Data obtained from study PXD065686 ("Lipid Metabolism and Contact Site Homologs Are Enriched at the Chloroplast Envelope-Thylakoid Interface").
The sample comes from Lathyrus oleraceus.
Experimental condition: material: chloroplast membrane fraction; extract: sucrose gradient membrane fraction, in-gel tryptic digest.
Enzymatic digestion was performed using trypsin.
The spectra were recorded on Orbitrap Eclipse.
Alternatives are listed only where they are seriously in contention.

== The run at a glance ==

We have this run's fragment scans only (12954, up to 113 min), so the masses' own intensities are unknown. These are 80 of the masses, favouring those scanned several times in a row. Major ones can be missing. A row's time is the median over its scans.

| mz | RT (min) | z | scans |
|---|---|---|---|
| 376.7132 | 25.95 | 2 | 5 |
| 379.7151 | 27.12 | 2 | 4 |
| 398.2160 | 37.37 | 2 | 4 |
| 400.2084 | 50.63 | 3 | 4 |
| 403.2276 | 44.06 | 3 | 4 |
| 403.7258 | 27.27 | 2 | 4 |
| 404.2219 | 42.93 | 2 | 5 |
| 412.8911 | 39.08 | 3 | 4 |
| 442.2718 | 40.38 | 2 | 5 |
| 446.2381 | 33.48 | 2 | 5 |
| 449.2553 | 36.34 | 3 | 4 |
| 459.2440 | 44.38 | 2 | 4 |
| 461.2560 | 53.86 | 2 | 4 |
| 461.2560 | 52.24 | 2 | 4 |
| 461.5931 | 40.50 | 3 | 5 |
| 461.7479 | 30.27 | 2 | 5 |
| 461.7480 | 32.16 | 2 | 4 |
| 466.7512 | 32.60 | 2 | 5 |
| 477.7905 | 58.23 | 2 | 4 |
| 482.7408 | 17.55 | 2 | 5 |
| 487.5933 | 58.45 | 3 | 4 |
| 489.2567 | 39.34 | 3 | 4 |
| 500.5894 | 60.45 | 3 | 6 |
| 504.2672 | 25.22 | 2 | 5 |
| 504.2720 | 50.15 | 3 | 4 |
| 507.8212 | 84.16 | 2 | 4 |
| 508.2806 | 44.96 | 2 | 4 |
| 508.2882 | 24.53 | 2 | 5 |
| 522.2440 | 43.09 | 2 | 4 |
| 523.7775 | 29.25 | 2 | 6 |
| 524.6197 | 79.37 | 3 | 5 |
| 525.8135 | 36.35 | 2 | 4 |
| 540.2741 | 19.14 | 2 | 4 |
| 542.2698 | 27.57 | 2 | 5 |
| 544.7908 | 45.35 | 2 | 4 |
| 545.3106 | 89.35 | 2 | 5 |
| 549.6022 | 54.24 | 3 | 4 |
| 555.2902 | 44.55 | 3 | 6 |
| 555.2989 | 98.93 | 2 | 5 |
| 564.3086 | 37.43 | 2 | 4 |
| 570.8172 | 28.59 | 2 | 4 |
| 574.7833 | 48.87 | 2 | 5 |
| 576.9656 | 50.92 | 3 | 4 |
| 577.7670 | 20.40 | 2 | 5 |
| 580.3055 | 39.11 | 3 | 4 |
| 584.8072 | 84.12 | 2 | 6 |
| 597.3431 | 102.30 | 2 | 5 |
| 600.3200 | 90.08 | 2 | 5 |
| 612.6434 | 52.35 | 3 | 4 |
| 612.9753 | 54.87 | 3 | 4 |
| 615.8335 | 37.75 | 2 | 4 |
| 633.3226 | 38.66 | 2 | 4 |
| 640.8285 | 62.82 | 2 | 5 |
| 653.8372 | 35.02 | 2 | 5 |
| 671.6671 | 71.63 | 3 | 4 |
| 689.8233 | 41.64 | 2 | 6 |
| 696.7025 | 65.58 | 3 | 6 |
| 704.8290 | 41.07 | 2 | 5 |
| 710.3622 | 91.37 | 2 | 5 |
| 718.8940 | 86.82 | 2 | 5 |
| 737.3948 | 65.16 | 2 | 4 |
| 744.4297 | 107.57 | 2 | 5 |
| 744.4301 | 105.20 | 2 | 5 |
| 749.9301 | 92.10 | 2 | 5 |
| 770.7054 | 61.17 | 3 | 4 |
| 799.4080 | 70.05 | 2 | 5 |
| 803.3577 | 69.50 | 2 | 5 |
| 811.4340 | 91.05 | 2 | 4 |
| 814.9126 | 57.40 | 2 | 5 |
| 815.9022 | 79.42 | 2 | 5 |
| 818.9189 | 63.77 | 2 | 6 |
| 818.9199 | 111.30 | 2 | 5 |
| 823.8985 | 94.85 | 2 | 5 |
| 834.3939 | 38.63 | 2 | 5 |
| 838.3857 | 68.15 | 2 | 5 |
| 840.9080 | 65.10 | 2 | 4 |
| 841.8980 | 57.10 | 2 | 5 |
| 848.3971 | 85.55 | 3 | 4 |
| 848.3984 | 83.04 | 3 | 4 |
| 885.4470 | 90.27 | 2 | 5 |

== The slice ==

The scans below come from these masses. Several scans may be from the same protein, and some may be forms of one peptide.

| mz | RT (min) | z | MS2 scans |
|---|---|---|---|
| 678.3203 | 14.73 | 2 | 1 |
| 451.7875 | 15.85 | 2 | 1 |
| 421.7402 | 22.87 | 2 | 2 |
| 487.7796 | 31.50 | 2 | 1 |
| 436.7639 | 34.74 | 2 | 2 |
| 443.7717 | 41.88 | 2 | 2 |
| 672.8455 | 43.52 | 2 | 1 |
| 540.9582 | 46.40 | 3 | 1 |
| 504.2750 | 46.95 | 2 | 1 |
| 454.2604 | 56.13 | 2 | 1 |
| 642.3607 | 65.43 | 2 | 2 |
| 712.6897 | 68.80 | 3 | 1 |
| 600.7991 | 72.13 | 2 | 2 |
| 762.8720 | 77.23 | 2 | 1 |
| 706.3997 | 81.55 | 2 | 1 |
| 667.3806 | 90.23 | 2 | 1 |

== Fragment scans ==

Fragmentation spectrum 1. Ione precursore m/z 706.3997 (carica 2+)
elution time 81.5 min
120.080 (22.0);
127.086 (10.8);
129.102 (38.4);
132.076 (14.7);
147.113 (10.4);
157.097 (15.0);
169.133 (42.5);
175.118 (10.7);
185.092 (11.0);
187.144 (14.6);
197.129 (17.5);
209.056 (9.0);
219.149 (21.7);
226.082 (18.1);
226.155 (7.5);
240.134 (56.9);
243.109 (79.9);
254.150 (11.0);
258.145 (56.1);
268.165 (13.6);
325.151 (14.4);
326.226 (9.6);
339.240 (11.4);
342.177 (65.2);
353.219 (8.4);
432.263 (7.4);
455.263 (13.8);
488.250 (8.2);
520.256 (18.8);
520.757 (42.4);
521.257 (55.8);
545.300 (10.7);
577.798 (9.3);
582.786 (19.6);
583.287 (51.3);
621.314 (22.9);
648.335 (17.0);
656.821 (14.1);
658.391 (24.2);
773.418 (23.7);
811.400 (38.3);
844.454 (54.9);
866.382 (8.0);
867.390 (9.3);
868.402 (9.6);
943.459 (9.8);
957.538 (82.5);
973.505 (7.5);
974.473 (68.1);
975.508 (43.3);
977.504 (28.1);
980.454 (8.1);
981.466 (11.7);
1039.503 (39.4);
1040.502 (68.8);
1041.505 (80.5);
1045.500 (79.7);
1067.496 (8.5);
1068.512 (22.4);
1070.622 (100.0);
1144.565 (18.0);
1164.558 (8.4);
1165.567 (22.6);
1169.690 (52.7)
Top candidate: NQVIIADLIQER
ID confidence: high
Other contenders: none
From: MAR-binding filament-like protein 1-1 (KIW84_074473, A0A9D4ZZZ5)
Assigned peaks: 1070.62 is y9; 957.54 is y8; 243.11 is b2; 342.18 is b3; 844.45 is y7; 1169.69 is y10; 658.39 is y5; 773.42 is y6; 226.08 is b2-NH3; 325.15 is b3-NH3; 455.26 is b4; 545.30 is y4; 175.12 is y1

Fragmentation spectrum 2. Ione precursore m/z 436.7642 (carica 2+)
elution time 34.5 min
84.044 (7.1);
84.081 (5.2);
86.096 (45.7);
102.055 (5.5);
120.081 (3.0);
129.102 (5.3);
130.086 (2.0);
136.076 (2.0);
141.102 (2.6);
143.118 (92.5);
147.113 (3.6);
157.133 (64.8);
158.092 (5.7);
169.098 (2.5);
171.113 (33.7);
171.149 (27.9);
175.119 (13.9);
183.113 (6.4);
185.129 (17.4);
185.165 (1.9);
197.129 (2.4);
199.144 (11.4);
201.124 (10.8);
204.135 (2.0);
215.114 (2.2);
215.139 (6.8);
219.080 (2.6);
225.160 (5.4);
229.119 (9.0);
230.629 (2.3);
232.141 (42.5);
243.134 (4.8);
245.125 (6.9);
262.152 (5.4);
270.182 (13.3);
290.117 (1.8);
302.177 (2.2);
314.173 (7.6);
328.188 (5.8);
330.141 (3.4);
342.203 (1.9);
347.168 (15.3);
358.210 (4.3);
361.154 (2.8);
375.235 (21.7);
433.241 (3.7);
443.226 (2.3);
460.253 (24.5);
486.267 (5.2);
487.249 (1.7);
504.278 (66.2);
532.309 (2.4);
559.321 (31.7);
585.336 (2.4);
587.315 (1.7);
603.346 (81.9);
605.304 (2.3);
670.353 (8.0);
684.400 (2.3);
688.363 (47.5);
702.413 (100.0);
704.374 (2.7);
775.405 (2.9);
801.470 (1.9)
Top candidate: AVVVEISR
ID confidence: high
Other contenders: none
From: Protein translocase subunit SecA, chloroplastic (SecA, Q41062)
Assigned peaks: 702.41 is y6; 143.12 is a2; 603.35 is y5; 504.28 is y4; 86.10 is imm L/I; 171.11 is b2; 171.15 is internal-VV-CO; 375.24 is y3; 175.12 is y1; 270.18 is b3; 199.14 is internal-VV; 201.12 is internal-IS; 229.12 is internal-VE; 84.04 is imm E-H2O; 245.13 is y2-NH3; 215.14 is internal-EI-CO; 183.11 is internal-IS-H2O; 328.19 is internal-VVE; 158.09 is y1-NH3; 102.06 is imm E; 262.15 is y2; 486.27 is y4-H2O; 243.13 is internal-EI; 358.21 is y3-NH3; 585.34 is y5-H2O; 684.40 is y6-H2O; 302.18 is y5^2; 342.20 is internal-VEI; 487.25 is y4-NH3

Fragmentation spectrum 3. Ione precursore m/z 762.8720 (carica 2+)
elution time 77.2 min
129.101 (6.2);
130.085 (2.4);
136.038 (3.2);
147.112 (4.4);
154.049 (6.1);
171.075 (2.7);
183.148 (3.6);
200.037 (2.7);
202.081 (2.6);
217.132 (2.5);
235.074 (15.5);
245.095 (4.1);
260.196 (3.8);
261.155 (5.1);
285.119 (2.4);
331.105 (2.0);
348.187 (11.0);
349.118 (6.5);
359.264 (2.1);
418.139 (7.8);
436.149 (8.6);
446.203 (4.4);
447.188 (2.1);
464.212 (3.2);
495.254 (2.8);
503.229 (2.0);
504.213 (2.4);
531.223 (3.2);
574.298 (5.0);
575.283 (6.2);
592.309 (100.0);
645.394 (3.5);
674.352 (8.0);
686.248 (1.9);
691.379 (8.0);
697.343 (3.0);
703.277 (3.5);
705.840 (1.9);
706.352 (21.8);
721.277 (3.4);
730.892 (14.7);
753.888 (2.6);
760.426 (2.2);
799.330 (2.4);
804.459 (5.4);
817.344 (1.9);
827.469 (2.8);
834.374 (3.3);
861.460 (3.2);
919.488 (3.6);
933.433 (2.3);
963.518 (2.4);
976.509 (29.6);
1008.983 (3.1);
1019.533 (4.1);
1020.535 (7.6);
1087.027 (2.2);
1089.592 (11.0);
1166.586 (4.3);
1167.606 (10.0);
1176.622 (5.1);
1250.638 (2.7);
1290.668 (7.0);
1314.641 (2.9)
Top candidate: SM[+15.9949]NSLGDLVPFSNK
ID confidence: high
Other contenders: none
From: allene-oxide cyclase (KIW84_022864, A0A9D4YFX7)
Assigned peaks: 592.31 is y5; 976.51 is y9; 235.07 is b2; 348.19 is y3; 1089.59 is y10; 436.15 is b4; 691.38 is y6; 674.35 is y6-NH3; 418.14 is b4-H2O; 1290.67 is y12; 349.12 is b3; 129.10 is y1-H2O; 575.28 is y5-NH3; 804.46 is y7; 1176.62 is y11; 261.16 is y2; 574.30 is y5-H2O; 147.11 is y1; 446.20 is internal-PFSN; 919.49 is y8; 703.28 is b7-H2O; 721.28 is b7; 834.37 is b8; 531.22 is b5-H2O; 495.25 is y4; 171.08 is b2-CH4SO; 202.08 is internal-NS; 130.09 is y1-NH3; 285.12 is b3-CH4SO; 933.43 is b9; 331.11 is b3-H2O; 817.34 is b8-NH3

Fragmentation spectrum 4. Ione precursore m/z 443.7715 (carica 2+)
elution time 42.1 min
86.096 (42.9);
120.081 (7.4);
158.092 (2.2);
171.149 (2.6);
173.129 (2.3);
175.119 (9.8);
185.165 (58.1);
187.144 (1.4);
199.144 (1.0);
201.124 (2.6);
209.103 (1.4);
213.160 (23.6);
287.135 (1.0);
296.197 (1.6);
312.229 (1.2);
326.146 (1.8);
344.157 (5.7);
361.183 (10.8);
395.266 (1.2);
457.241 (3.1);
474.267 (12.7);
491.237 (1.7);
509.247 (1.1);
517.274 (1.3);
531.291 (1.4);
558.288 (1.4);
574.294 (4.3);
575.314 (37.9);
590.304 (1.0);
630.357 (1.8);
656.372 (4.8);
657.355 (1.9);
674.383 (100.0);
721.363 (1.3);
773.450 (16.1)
Top candidate: LVVEASLR
ID confidence: fairly high
Other contenders: none
From: RNase H type-1 domain-containing protein (KIW84_042260, A0A9D4XC26)
Assigned peaks: 674.38 is y6; 185.17 is a2; 86.10 is imm L/I; 575.31 is y5; 213.16 is b2; 773.45 is y7; 175.12 is y1; 656.37 is y6-H2O; 201.12 is internal-SL; 171.15 is internal-VV-CO; 173.13 is internal-SL-CO; 158.09 is y1-NH3; 657.36 is y6-NH3; 558.29 is y5-NH3; 312.23 is b3; 199.14 is internal-VV

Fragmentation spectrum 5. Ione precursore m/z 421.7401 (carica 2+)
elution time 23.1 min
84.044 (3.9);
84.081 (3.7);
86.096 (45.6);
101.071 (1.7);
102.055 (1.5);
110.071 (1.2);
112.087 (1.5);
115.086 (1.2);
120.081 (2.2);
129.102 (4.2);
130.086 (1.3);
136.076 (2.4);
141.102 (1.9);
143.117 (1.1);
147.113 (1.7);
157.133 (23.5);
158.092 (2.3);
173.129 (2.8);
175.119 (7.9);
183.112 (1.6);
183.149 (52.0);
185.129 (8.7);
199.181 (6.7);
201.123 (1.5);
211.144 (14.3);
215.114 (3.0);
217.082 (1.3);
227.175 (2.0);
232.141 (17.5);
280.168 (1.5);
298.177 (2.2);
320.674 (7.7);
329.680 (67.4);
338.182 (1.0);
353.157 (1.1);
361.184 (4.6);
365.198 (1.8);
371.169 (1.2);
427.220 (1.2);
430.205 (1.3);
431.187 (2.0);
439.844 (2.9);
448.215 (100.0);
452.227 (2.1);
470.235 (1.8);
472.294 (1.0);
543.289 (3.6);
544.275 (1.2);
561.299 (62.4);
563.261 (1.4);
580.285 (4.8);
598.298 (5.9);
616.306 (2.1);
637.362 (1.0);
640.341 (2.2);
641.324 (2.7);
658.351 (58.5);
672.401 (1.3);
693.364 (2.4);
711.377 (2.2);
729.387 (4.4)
Top candidate: LAPLSEGR
ID confidence: high
Other contenders: none
From: Rieske domain-containing protein (KIW84_071846, A0A9D4VJC8)
Assigned peaks: 448.22 is y4; 329.68 is y6^2; 561.30 is y5; 658.35 is y6; 183.15 is internal-PL-CO; 86.10 is imm L/I; 157.13 is a2; 232.14 is y2; 211.14 is internal-PL; 185.13 is b2; 175.12 is y1; 320.67 is y6-H2O^2; 361.18 is y3; 729.39 is y7; 84.04 is imm E-H2O; 543.29 is y5-H2O; 215.11 is y2-NH3; 173.13 is internal-LS-CO; 641.32 is y6-NH3; 158.09 is y1-NH3; 640.34 is y6-H2O; 711.38 is y7-H2O; 298.18 is internal-PLS; 431.19 is y4-NH3; 365.20 is y7^2; 183.11 is internal-LS-H2O; 112.09 is imm R-NH3; 201.12 is internal-LS; 280.17 is internal-PLS-H2O; 102.06 is imm E; 430.21 is y4-H2O; 217.08 is internal-SE; 544.28 is y5-NH3; 427.22 is internal-PLSE

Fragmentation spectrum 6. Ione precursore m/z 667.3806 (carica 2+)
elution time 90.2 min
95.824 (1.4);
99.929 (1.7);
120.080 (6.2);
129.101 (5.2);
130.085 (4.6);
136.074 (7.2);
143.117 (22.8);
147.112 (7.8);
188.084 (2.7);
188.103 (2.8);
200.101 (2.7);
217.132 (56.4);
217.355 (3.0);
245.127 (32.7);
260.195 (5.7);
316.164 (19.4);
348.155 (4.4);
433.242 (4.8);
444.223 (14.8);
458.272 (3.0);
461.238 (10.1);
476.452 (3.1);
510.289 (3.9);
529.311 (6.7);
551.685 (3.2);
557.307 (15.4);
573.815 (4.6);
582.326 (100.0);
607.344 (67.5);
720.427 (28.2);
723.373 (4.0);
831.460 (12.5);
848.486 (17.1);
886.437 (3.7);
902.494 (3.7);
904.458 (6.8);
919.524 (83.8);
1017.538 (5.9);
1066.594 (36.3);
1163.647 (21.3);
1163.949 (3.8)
Top candidate: GIPFAQLPSYLK
ID confidence: high
Other contenders: none
From: Protein clt2 (KIW84_051629, A0A9D5ADW5)
Assigned peaks: 582.33 is y10^2; 919.52 is y8; 607.34 is y5; 217.13 is internal-PF-CO; 1066.59 is y9; 245.13 is internal-PF; 720.43 is y6; 143.12 is a2; 1163.65 is y10; 316.16 is internal-PFA; 848.49 is y7; 557.31 is internal-PFAQL; 444.22 is internal-PFAQ; 831.46 is y7-NH3; 461.24 is internal-LPSY; 147.11 is y1; 136.07 is imm Y; 120.08 is imm F; 260.20 is y2; 129.10 is y1-H2O; 130.09 is y1-NH3; 573.82 is y10-NH3^2; 348.16 is internal-PSY; 510.29 is y4; 902.49 is y8-NH3; 200.10 is internal-AQ

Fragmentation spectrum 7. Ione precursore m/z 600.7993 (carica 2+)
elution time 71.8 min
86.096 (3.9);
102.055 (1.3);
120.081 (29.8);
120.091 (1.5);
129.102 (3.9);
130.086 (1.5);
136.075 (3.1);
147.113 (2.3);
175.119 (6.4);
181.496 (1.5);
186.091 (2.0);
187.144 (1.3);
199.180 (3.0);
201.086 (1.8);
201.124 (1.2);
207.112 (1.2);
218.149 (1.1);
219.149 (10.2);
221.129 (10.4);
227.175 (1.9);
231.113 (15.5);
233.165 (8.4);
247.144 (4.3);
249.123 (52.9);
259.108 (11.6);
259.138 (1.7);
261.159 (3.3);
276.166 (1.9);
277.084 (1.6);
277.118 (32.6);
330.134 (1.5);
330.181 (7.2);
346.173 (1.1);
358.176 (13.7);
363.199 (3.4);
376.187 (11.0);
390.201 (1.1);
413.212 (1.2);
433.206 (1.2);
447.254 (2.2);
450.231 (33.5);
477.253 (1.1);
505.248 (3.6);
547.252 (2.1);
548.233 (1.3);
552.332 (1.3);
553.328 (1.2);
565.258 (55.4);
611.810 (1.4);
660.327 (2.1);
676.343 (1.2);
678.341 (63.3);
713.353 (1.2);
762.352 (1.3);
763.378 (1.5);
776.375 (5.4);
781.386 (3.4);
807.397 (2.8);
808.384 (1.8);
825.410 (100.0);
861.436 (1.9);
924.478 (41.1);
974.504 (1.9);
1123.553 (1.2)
Top candidate: EFVFLDSSTR
ID confidence: high
Other contenders: none
From: Protein clt2 (KIW84_051629, A0A9D5ADW5)
Assigned peaks: 825.41 is y7; 678.34 is y6; 565.26 is y5; 249.12 is a2; 924.48 is y8; 450.23 is y4; 277.12 is b2; 120.08 is imm F; 358.18 is b3-H2O; 259.11 is b2-H2O; 376.19 is b3; 219.15 is internal-FV-CO; 233.17 is internal-FL-CO; 175.12 is y1; 247.14 is internal-FV; 86.10 is imm L/I; 505.25 is b4-H2O; 363.20 is y3; 261.16 is internal-FL; 807.40 is y7-H2O; 660.33 is y6-H2O; 547.25 is y5-H2O; 276.17 is y2; 808.38 is y7-NH3; 259.14 is y2-NH3; 548.23 is y5-NH3; 102.06 is a1; 433.21 is y4-NH3; 413.21 is y7^2; 346.17 is y3-NH3

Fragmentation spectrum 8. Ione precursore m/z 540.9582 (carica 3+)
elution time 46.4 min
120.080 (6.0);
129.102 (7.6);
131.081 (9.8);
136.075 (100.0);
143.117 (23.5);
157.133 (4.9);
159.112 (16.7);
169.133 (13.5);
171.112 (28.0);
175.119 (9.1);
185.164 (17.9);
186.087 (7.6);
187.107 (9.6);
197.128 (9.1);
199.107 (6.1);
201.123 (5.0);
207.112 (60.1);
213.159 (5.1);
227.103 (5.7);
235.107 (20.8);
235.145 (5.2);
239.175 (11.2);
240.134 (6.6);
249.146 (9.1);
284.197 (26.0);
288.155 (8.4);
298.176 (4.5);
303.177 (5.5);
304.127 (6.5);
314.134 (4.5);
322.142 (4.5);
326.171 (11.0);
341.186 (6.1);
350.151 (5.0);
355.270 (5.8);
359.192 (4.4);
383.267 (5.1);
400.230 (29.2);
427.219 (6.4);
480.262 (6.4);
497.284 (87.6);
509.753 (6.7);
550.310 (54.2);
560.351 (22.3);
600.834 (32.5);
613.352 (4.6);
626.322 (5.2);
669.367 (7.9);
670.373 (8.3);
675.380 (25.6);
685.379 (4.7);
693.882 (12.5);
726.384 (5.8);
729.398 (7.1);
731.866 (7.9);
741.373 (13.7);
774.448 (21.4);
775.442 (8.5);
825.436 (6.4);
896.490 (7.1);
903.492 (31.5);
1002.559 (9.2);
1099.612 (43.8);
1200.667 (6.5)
Top candidate: YASVTPVEVDGSIRK
ID confidence: high
Other contenders: none
From: Rhodanese domain-containing protein (KIW84_052980, A0A9D4WRC5)
Assigned peaks: 136.08 is imm Y; 207.11 is a2; 550.31 is y10^2; 1099.61 is y10; 600.83 is y11^2; 903.49 is y8; 171.11 is internal-TP-CO; 675.38 is y6; 560.35 is y5; 774.45 is y7; 235.11 is b2; 159.11 is internal-SV-CO; 169.13 is internal-PV-CO; 693.88 is y13^2; 326.17 is internal-PVE; 187.11 is internal-SV; 1002.56 is y9; 197.13 is internal-PV; 288.16 is internal-SVT; 129.10 is y1-H2O; 729.40 is y14^2; 1200.67 is y11; 304.13 is b3-H2O; 427.22 is internal-TPVE; 199.11 is internal-TP; 201.12 is internal-VT; 322.14 is b3; 298.18 is internal-VTP; 359.19 is internal-ASVT

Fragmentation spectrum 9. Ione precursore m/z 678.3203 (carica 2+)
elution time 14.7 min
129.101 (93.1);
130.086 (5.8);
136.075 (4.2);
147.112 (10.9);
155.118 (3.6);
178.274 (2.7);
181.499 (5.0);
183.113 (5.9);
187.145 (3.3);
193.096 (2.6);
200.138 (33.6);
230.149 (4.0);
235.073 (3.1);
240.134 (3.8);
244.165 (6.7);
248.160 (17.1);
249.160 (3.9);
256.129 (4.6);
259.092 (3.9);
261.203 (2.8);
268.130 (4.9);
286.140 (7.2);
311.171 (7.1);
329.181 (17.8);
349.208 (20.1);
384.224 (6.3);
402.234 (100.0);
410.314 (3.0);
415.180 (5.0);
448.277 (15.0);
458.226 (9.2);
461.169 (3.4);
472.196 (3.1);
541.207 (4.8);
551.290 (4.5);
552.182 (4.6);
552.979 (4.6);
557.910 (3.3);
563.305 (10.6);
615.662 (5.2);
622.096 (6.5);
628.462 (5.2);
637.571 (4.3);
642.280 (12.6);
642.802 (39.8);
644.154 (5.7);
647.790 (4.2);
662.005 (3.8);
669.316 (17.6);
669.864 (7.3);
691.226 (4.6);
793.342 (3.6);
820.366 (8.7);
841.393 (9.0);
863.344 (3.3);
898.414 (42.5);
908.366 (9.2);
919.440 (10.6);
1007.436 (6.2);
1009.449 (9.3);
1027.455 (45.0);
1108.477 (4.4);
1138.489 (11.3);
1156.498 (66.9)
Top candidate: AKEEGYDDVTTK
ID confidence: high
Other contenders: none
From: Lipocalin/cytosolic fatty-acid binding domain-containing protein (KIW84_040232, A0A9D4X6Z1)
Assigned peaks: 129.10 is y1-H2O; 1156.50 is y10; 1027.46 is y9; 898.41 is y8; 642.80 is y11^2; 200.14 is b2; 349.21 is y3; 329.18 is b3; 669.32 is parent-H2O^2; 248.16 is y2; 448.28 is y4; 1138.49 is y10-H2O; 147.11 is y1; 563.31 is y5; 1009.45 is y9-H2O; 908.37 is b8; 458.23 is b4; 841.39 is y7; 311.17 is b3-H2O; 1007.44 is b9; 183.11 is b2-NH3; 130.09 is y1-NH3; 1108.48 is b10; 136.08 is imm Y; 230.15 is y2-H2O; 259.09 is internal-EE; 793.34 is b7

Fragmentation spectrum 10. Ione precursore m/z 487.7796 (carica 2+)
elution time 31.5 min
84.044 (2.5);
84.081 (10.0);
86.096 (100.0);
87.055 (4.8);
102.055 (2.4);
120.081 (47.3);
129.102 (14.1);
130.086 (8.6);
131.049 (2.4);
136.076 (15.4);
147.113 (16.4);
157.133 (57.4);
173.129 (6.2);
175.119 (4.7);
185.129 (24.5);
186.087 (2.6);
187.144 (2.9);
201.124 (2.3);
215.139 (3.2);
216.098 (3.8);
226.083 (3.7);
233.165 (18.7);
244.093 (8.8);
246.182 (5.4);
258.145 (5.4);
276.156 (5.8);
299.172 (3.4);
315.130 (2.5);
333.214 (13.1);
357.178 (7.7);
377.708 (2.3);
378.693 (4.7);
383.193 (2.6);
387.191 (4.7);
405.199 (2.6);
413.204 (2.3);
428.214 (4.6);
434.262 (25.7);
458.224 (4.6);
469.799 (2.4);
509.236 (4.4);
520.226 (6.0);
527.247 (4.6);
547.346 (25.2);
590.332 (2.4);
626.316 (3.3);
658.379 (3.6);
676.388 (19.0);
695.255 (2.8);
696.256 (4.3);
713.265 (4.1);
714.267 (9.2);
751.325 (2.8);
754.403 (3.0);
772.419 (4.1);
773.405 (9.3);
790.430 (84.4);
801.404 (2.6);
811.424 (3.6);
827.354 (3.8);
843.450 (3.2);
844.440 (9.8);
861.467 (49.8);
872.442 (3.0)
Top candidate: LANELTSVK
ID confidence: high
Other contenders: none
From: MAR-binding filament-like protein 1-1 (KIW84_074473, A0A9D4ZZZ5)
Assigned peaks: 86.10 is imm L/I; 790.43 is y7; 157.13 is a2; 861.47 is y8; 434.26 is y4; 547.35 is y5; 185.13 is b2; 676.39 is y6; 147.11 is y1; 129.10 is y1-H2O; 333.21 is y3; 84.08 is imm K-NH3; 844.44 is y8-NH3; 773.41 is y7-NH3; 244.09 is internal-NE; 130.09 is y1-NH3; 357.18 is internal-NEL; 246.18 is y2; 87.06 is imm N; 458.22 is internal-NELT; 428.21 is b4; 772.42 is y7-H2O; 216.10 is internal-NE-CO; 226.08 is internal-NE-H2O; 811.42 is b8-NH3; 658.38 is y6-H2O; 299.17 is b3; 843.45 is y8-H2O; 215.14 is internal-LT; 187.14 is internal-LT-CO; 186.09 is internal-AN; 84.04 is imm E-H2O; 315.13 is internal-ANE; 102.06 is imm E

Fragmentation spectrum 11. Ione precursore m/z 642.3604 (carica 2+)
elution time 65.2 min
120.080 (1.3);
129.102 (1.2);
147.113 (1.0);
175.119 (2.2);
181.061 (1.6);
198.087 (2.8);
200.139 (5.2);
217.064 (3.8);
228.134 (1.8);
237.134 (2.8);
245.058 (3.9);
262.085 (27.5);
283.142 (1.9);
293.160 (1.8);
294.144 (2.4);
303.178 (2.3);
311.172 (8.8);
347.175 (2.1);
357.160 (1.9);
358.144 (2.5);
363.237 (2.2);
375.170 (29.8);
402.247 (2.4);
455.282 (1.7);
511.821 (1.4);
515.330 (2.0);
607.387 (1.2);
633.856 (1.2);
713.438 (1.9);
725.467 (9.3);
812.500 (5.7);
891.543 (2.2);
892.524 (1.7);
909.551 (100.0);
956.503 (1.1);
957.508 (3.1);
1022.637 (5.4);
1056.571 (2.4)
Top candidate: M[+15.9949]NLPSPLLVQR
ID confidence: high
Other contenders: none
From: Cytochrome P450 (KIW84_076379, A0A9D4VZ97)
Assigned peaks: 909.55 is y8; 375.17 is b3; 262.09 is b2; 725.47 is y6; 311.17 is b3-CH4SO; 812.50 is y7; 1022.64 is y9; 200.14 is internal-NL-CO; 245.06 is b2-NH3; 198.09 is b2-CH4SO; 358.14 is b3-NH3; 402.25 is y3; 303.18 is y2; 891.54 is y8-H2O; 363.24 is y6^2; 175.12 is y1; 347.18 is a3; 515.33 is y4; 357.16 is b3-H2O; 228.13 is internal-NL; 455.28 is y8^2; 892.52 is y8-NH3; 511.82 is y9^2

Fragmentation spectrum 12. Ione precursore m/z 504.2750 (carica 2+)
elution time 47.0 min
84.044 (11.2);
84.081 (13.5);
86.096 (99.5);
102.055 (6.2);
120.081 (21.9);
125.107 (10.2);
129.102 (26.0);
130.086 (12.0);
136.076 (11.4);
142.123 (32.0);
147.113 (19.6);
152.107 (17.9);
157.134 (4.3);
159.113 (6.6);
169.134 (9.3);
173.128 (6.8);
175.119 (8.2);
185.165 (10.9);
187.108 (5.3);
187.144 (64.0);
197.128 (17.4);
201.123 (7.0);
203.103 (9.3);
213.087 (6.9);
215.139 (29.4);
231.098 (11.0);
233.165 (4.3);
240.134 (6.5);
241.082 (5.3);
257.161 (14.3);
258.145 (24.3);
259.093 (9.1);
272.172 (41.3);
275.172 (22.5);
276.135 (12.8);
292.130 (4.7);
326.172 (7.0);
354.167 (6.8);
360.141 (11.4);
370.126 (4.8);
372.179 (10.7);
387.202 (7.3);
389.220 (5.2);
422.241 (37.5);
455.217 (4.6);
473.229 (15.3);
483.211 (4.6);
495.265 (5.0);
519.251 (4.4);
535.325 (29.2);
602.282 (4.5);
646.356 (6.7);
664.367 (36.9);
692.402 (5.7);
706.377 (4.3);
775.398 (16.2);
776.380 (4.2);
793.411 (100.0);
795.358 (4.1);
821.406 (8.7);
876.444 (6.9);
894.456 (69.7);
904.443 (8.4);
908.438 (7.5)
Top candidate: LTEELFQK
ID confidence: high
Other contenders: none
From: Beta-amylase (KIW84_057397, A0A9D5AMU4)
Assigned peaks: 793.41 is y6; 86.10 is imm L/I; 894.46 is y7; 187.14 is a2; 422.24 is y3; 664.37 is y5; 215.14 is b2; 535.33 is y4; 129.10 is y1-H2O; 258.15 is y2-NH3; 275.17 is y2; 120.08 is imm F; 147.11 is y1; 197.13 is b2-H2O; 775.40 is y6-H2O; 473.23 is b4; 257.16 is y2-H2O; 84.08 is imm K-NH3; 276.14 is internal-FQ; 130.09 is y1-NH3; 360.14 is internal-TEE; 84.04 is imm E-H2O; 231.10 is internal-TE; 372.18 is internal-EEL; 203.10 is internal-TE-CO; 259.09 is internal-EE; 326.17 is b3-H2O; 213.09 is internal-TE-H2O; 876.44 is y7-H2O; 354.17 is internal-EEL-H2O; 646.36 is y5-H2O; 102.06 is imm E; 241.08 is internal-EE-H2O; 389.22 is internal-LFQ; 495.27 is parent-H2O^2; 455.22 is b4-H2O; 776.38 is y6-NH3

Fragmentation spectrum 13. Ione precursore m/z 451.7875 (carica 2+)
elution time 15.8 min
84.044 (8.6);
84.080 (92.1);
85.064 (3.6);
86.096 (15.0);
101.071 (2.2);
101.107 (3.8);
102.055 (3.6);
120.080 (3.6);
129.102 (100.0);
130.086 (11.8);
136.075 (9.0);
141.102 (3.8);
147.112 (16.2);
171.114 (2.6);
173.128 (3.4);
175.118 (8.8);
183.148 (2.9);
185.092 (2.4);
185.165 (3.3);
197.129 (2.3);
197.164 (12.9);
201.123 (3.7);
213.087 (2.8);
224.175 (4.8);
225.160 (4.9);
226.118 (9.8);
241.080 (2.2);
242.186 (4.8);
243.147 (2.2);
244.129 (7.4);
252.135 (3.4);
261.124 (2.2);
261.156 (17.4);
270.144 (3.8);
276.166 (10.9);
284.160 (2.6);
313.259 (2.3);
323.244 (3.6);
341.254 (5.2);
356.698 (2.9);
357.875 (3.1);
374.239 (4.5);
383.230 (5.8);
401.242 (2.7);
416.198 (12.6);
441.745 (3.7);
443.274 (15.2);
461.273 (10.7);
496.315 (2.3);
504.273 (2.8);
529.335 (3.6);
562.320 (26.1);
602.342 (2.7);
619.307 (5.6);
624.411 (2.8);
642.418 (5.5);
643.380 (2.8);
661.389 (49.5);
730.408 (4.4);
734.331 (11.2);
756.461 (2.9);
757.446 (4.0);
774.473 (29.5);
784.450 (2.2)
Top candidate: KLVTSLNK
ID confidence: high
Other contenders: none
From: MAR-binding filament-like protein 1-1 (KIW84_074473, A0A9D4ZZZ5)
Assigned peaks: 129.10 is y1-H2O; 84.08 is imm K-NH3; 661.39 is y6; 774.47 is y7; 562.32 is y5; 261.16 is y2; 147.11 is y1; 443.27 is parent-NH3^2; 86.10 is imm L/I; 130.09 is y1-NH3; 461.27 is y4; 244.13 is y2-NH3; 642.42 is b6; 341.25 is b3; 225.16 is b2-NH3; 242.19 is b2; 224.18 is b2-H2O; 374.24 is y3; 757.45 is y7-NH3; 101.11 is a1; 201.12 is internal-VT; 529.34 is b5; 323.24 is b3-H2O; 173.13 is internal-VT-CO; 756.46 is b7; 643.38 is y6-H2O; 624.41 is b6-H2O; 401.24 is internal-LVTS; 313.26 is a3; 243.15 is y2-H2O

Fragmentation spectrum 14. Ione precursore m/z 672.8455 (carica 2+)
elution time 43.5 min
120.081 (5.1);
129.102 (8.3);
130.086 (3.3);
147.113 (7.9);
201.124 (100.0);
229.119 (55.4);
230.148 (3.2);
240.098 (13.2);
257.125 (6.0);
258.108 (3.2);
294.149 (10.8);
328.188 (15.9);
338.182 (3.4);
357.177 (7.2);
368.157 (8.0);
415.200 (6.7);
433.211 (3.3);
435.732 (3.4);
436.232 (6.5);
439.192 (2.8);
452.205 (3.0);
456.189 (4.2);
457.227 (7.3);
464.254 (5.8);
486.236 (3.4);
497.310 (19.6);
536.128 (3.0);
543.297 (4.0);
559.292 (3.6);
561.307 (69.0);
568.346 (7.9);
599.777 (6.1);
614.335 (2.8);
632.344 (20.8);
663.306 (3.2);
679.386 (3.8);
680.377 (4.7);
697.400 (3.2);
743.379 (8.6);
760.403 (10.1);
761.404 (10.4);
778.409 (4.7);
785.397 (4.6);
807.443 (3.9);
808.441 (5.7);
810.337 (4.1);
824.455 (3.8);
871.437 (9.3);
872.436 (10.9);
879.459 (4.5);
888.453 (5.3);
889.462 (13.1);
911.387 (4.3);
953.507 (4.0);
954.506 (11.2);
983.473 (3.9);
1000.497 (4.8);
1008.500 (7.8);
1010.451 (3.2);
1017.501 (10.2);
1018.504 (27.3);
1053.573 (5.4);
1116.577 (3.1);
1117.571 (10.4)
Top candidate: DIVEQQAPGLM[+15.9949]K
ID confidence: high
Other contenders: none
From: Protein translocase subunit SecA, chloroplastic (SecA, Q41062)
Assigned peaks: 201.12 is a2; 561.31 is y5; 229.12 is b2; 632.34 is y6; 497.31 is y5-CH4SO; 328.19 is b3; 240.10 is internal-EQ-H2O; 294.15 is y2; 1017.50 is y9; 760.40 is y7; 871.44 is y8-NH3; 743.38 is y7-NH3; 129.10 is y1-H2O; 568.35 is y6-CH4SO; 147.11 is y1; 457.23 is b4; 357.18 is internal-VEQ; 415.20 is internal-PGLM[+15.9949]; 257.13 is internal-QQ; 464.25 is y4; 953.51 is y9-CH4SO; 130.09 is y1-NH3; 258.11 is internal-EQ; 1116.58 is y10

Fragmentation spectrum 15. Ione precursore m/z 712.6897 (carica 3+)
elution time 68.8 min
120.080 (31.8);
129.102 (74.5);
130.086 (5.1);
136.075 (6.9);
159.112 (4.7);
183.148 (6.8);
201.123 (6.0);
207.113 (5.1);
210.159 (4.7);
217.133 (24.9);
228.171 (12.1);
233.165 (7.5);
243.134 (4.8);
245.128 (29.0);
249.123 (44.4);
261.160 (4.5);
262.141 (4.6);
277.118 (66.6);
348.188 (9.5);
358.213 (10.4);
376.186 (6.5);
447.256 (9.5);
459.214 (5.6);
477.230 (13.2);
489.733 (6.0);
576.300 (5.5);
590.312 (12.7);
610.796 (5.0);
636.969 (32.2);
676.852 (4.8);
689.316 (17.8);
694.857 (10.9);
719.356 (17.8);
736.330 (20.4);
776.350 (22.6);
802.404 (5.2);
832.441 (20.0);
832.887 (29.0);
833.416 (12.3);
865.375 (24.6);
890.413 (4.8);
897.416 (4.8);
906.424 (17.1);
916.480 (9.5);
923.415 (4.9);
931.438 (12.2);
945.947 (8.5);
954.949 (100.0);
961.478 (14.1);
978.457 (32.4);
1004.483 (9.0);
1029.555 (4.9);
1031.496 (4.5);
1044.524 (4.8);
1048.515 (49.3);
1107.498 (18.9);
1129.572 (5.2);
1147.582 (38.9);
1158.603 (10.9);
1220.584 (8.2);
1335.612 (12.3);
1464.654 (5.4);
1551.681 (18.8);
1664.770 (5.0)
Top candidate: KVPFISEDLELEC[+57.0215]EGKDK
ID confidence: high
Other contenders: none
From: Photosystem I reaction center subunit N, chloroplastic (KIW84_052037, A0A9D4WLL5)
Assigned peaks: 954.95 is y16^2; 129.10 is y1-H2O; 978.46 is y8; 636.97 is y16^3; 120.08 is imm F; 832.89 is y14^2; 245.13 is internal-PF; 217.13 is internal-PF-CO; 865.38 is y7; 776.35 is y13^2; 736.33 is y6; 1107.50 is y9; 1551.68 is y13; 689.32 is internal-PFISED; 906.42 is y15^2; 1335.61 is y11; 228.17 is b2; 1158.60 is b10; 358.21 is internal-PFI; 447.26 is y4; 916.48 is b8; 1004.48 is y17^2; 945.95 is y16-H2O^2; 1220.58 is y10; 233.17 is internal-FI-CO; 489.73 is y8^2; 201.12 is internal-IS; 576.30 is y5; 1464.65 is y12; 130.09 is y1-NH3; 610.80 is y10^2; 1664.77 is y14; 1029.56 is b9; 897.42 is y15-H2O^2; 243.13 is internal-LE; 210.16 is b2-H2O; 262.14 is y2; 261.16 is internal-FI

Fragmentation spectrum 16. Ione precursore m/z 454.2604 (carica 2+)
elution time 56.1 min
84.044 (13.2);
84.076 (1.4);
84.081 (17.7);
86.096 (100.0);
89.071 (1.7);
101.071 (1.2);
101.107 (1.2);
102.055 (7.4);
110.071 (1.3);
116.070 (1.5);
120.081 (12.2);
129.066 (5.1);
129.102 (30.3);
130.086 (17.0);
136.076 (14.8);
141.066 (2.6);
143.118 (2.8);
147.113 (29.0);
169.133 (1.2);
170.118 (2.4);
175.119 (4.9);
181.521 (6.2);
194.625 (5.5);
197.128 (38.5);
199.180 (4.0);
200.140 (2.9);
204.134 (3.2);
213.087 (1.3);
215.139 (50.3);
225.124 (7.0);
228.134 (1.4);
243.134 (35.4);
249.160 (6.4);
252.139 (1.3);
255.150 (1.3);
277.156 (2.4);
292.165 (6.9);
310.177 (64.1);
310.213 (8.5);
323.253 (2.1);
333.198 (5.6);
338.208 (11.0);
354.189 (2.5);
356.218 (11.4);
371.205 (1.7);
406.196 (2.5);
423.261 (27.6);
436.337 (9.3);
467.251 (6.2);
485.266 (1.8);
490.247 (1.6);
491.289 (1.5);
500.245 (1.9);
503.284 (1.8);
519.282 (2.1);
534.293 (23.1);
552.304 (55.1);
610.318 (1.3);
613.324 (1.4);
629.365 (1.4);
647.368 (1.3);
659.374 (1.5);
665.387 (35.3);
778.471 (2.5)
Top candidate: ELIEIYK
ID confidence: high
Other contenders: none
From: MAR-binding filament-like protein 1-1 (KIW84_074473, A0A9D4ZZZ5)
Assigned peaks: 86.10 is imm L/I; 310.18 is y2; 552.30 is y4; 215.14 is a2; 243.13 is b2; 665.39 is y5; 129.10 is y1-H2O; 147.11 is y1; 423.26 is y3; 534.29 is y4-H2O; 84.08 is imm K-NH3; 130.09 is y1-NH3; 136.08 is imm Y; 84.04 is imm E-H2O; 356.22 is b3; 338.21 is b3-H2O; 102.06 is a1; 225.12 is b2-H2O; 292.17 is y2-H2O; 249.16 is internal-IY-CO; 467.25 is b4-H2O; 333.20 is y5^2; 406.20 is internal-EIY; 778.47 is y6; 277.16 is internal-IY; 519.28 is internal-IEIY; 485.27 is b4; 101.11 is imm K

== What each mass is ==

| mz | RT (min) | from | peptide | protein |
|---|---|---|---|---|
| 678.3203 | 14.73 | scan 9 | AKEEGYDDVTTK | Lipocalin/cytosolic fatty-acid binding domain-containing protein (A0A9D4X6Z1) |
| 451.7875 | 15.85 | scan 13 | KLVTSLNK | MAR-binding filament-like protein 1-1 (A0A9D4ZZZ5) |
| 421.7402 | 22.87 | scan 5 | LAPLSEGR | Rieske domain-containing protein (A0A9D4VJC8) |
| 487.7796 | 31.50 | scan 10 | LANELTSVK | MAR-binding filament-like protein 1-1 (A0A9D4ZZZ5) |
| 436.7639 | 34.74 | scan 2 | AVVVEISR | SecA |
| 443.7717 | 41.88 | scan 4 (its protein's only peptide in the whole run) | LVVEASLR | RNase H type-1 domain-containing protein (A0A9D4XC26) (rests on one peptide) |
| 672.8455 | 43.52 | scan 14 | DIVEQQAPGLM[+15.9949]K | SecA |
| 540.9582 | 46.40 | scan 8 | YASVTPVEVDGSIRK | Rhodanese domain-containing protein (A0A9D4WRC5) |
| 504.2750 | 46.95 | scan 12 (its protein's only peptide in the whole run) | LTEELFQK | Beta-amylase (A0A9D5AMU4) (rests on one peptide) |
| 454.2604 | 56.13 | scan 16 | ELIEIYK | MAR-binding filament-like protein 1-1 (A0A9D4ZZZ5) |
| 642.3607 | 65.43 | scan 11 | M[+15.9949]NLPSPLLVQR | Cytochrome P450 (A0A9D4VZ97) |
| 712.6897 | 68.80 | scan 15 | KVPFISEDLELEC[+57.0215]EGKDK | Photosystem I reaction center subunit N, chloroplastic (A0A9D4WLL5) |
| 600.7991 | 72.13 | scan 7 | EFVFLDSSTR | Protein clt2 (A0A9D5ADW5) |
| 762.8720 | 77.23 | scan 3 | SM[+15.9949]NSLGDLVPFSNK | allene-oxide cyclase (A0A9D4YFX7) |
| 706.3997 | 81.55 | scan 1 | NQVIIADLIQER | MAR-binding filament-like protein 1-1 (A0A9D4ZZZ5) |
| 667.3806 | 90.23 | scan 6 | GIPFAQLPSYLK | Protein clt2 (A0A9D5ADW5) |

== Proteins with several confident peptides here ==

- Scans 1, 10, 13 and 16: 4 peptides of MAR-binding filament-like protein 1-1 (KIW84_074473, A0A9D4ZZZ5). These scans cover residues 507-518, 602-610, 640-646 and 660-667 of its 829 residues.
- Scans 2 and 14: 2 peptides of Protein translocase subunit SecA, chloroplastic (SecA, Q41062). These scans cover residues 480-487 and 887-898 of its 1011 residues.
- Scans 6 and 7: 2 peptides of Protein clt2 (KIW84_051629, A0A9D5ADW5). These scans cover residues 262-271 and 306-317 of its 426 residues.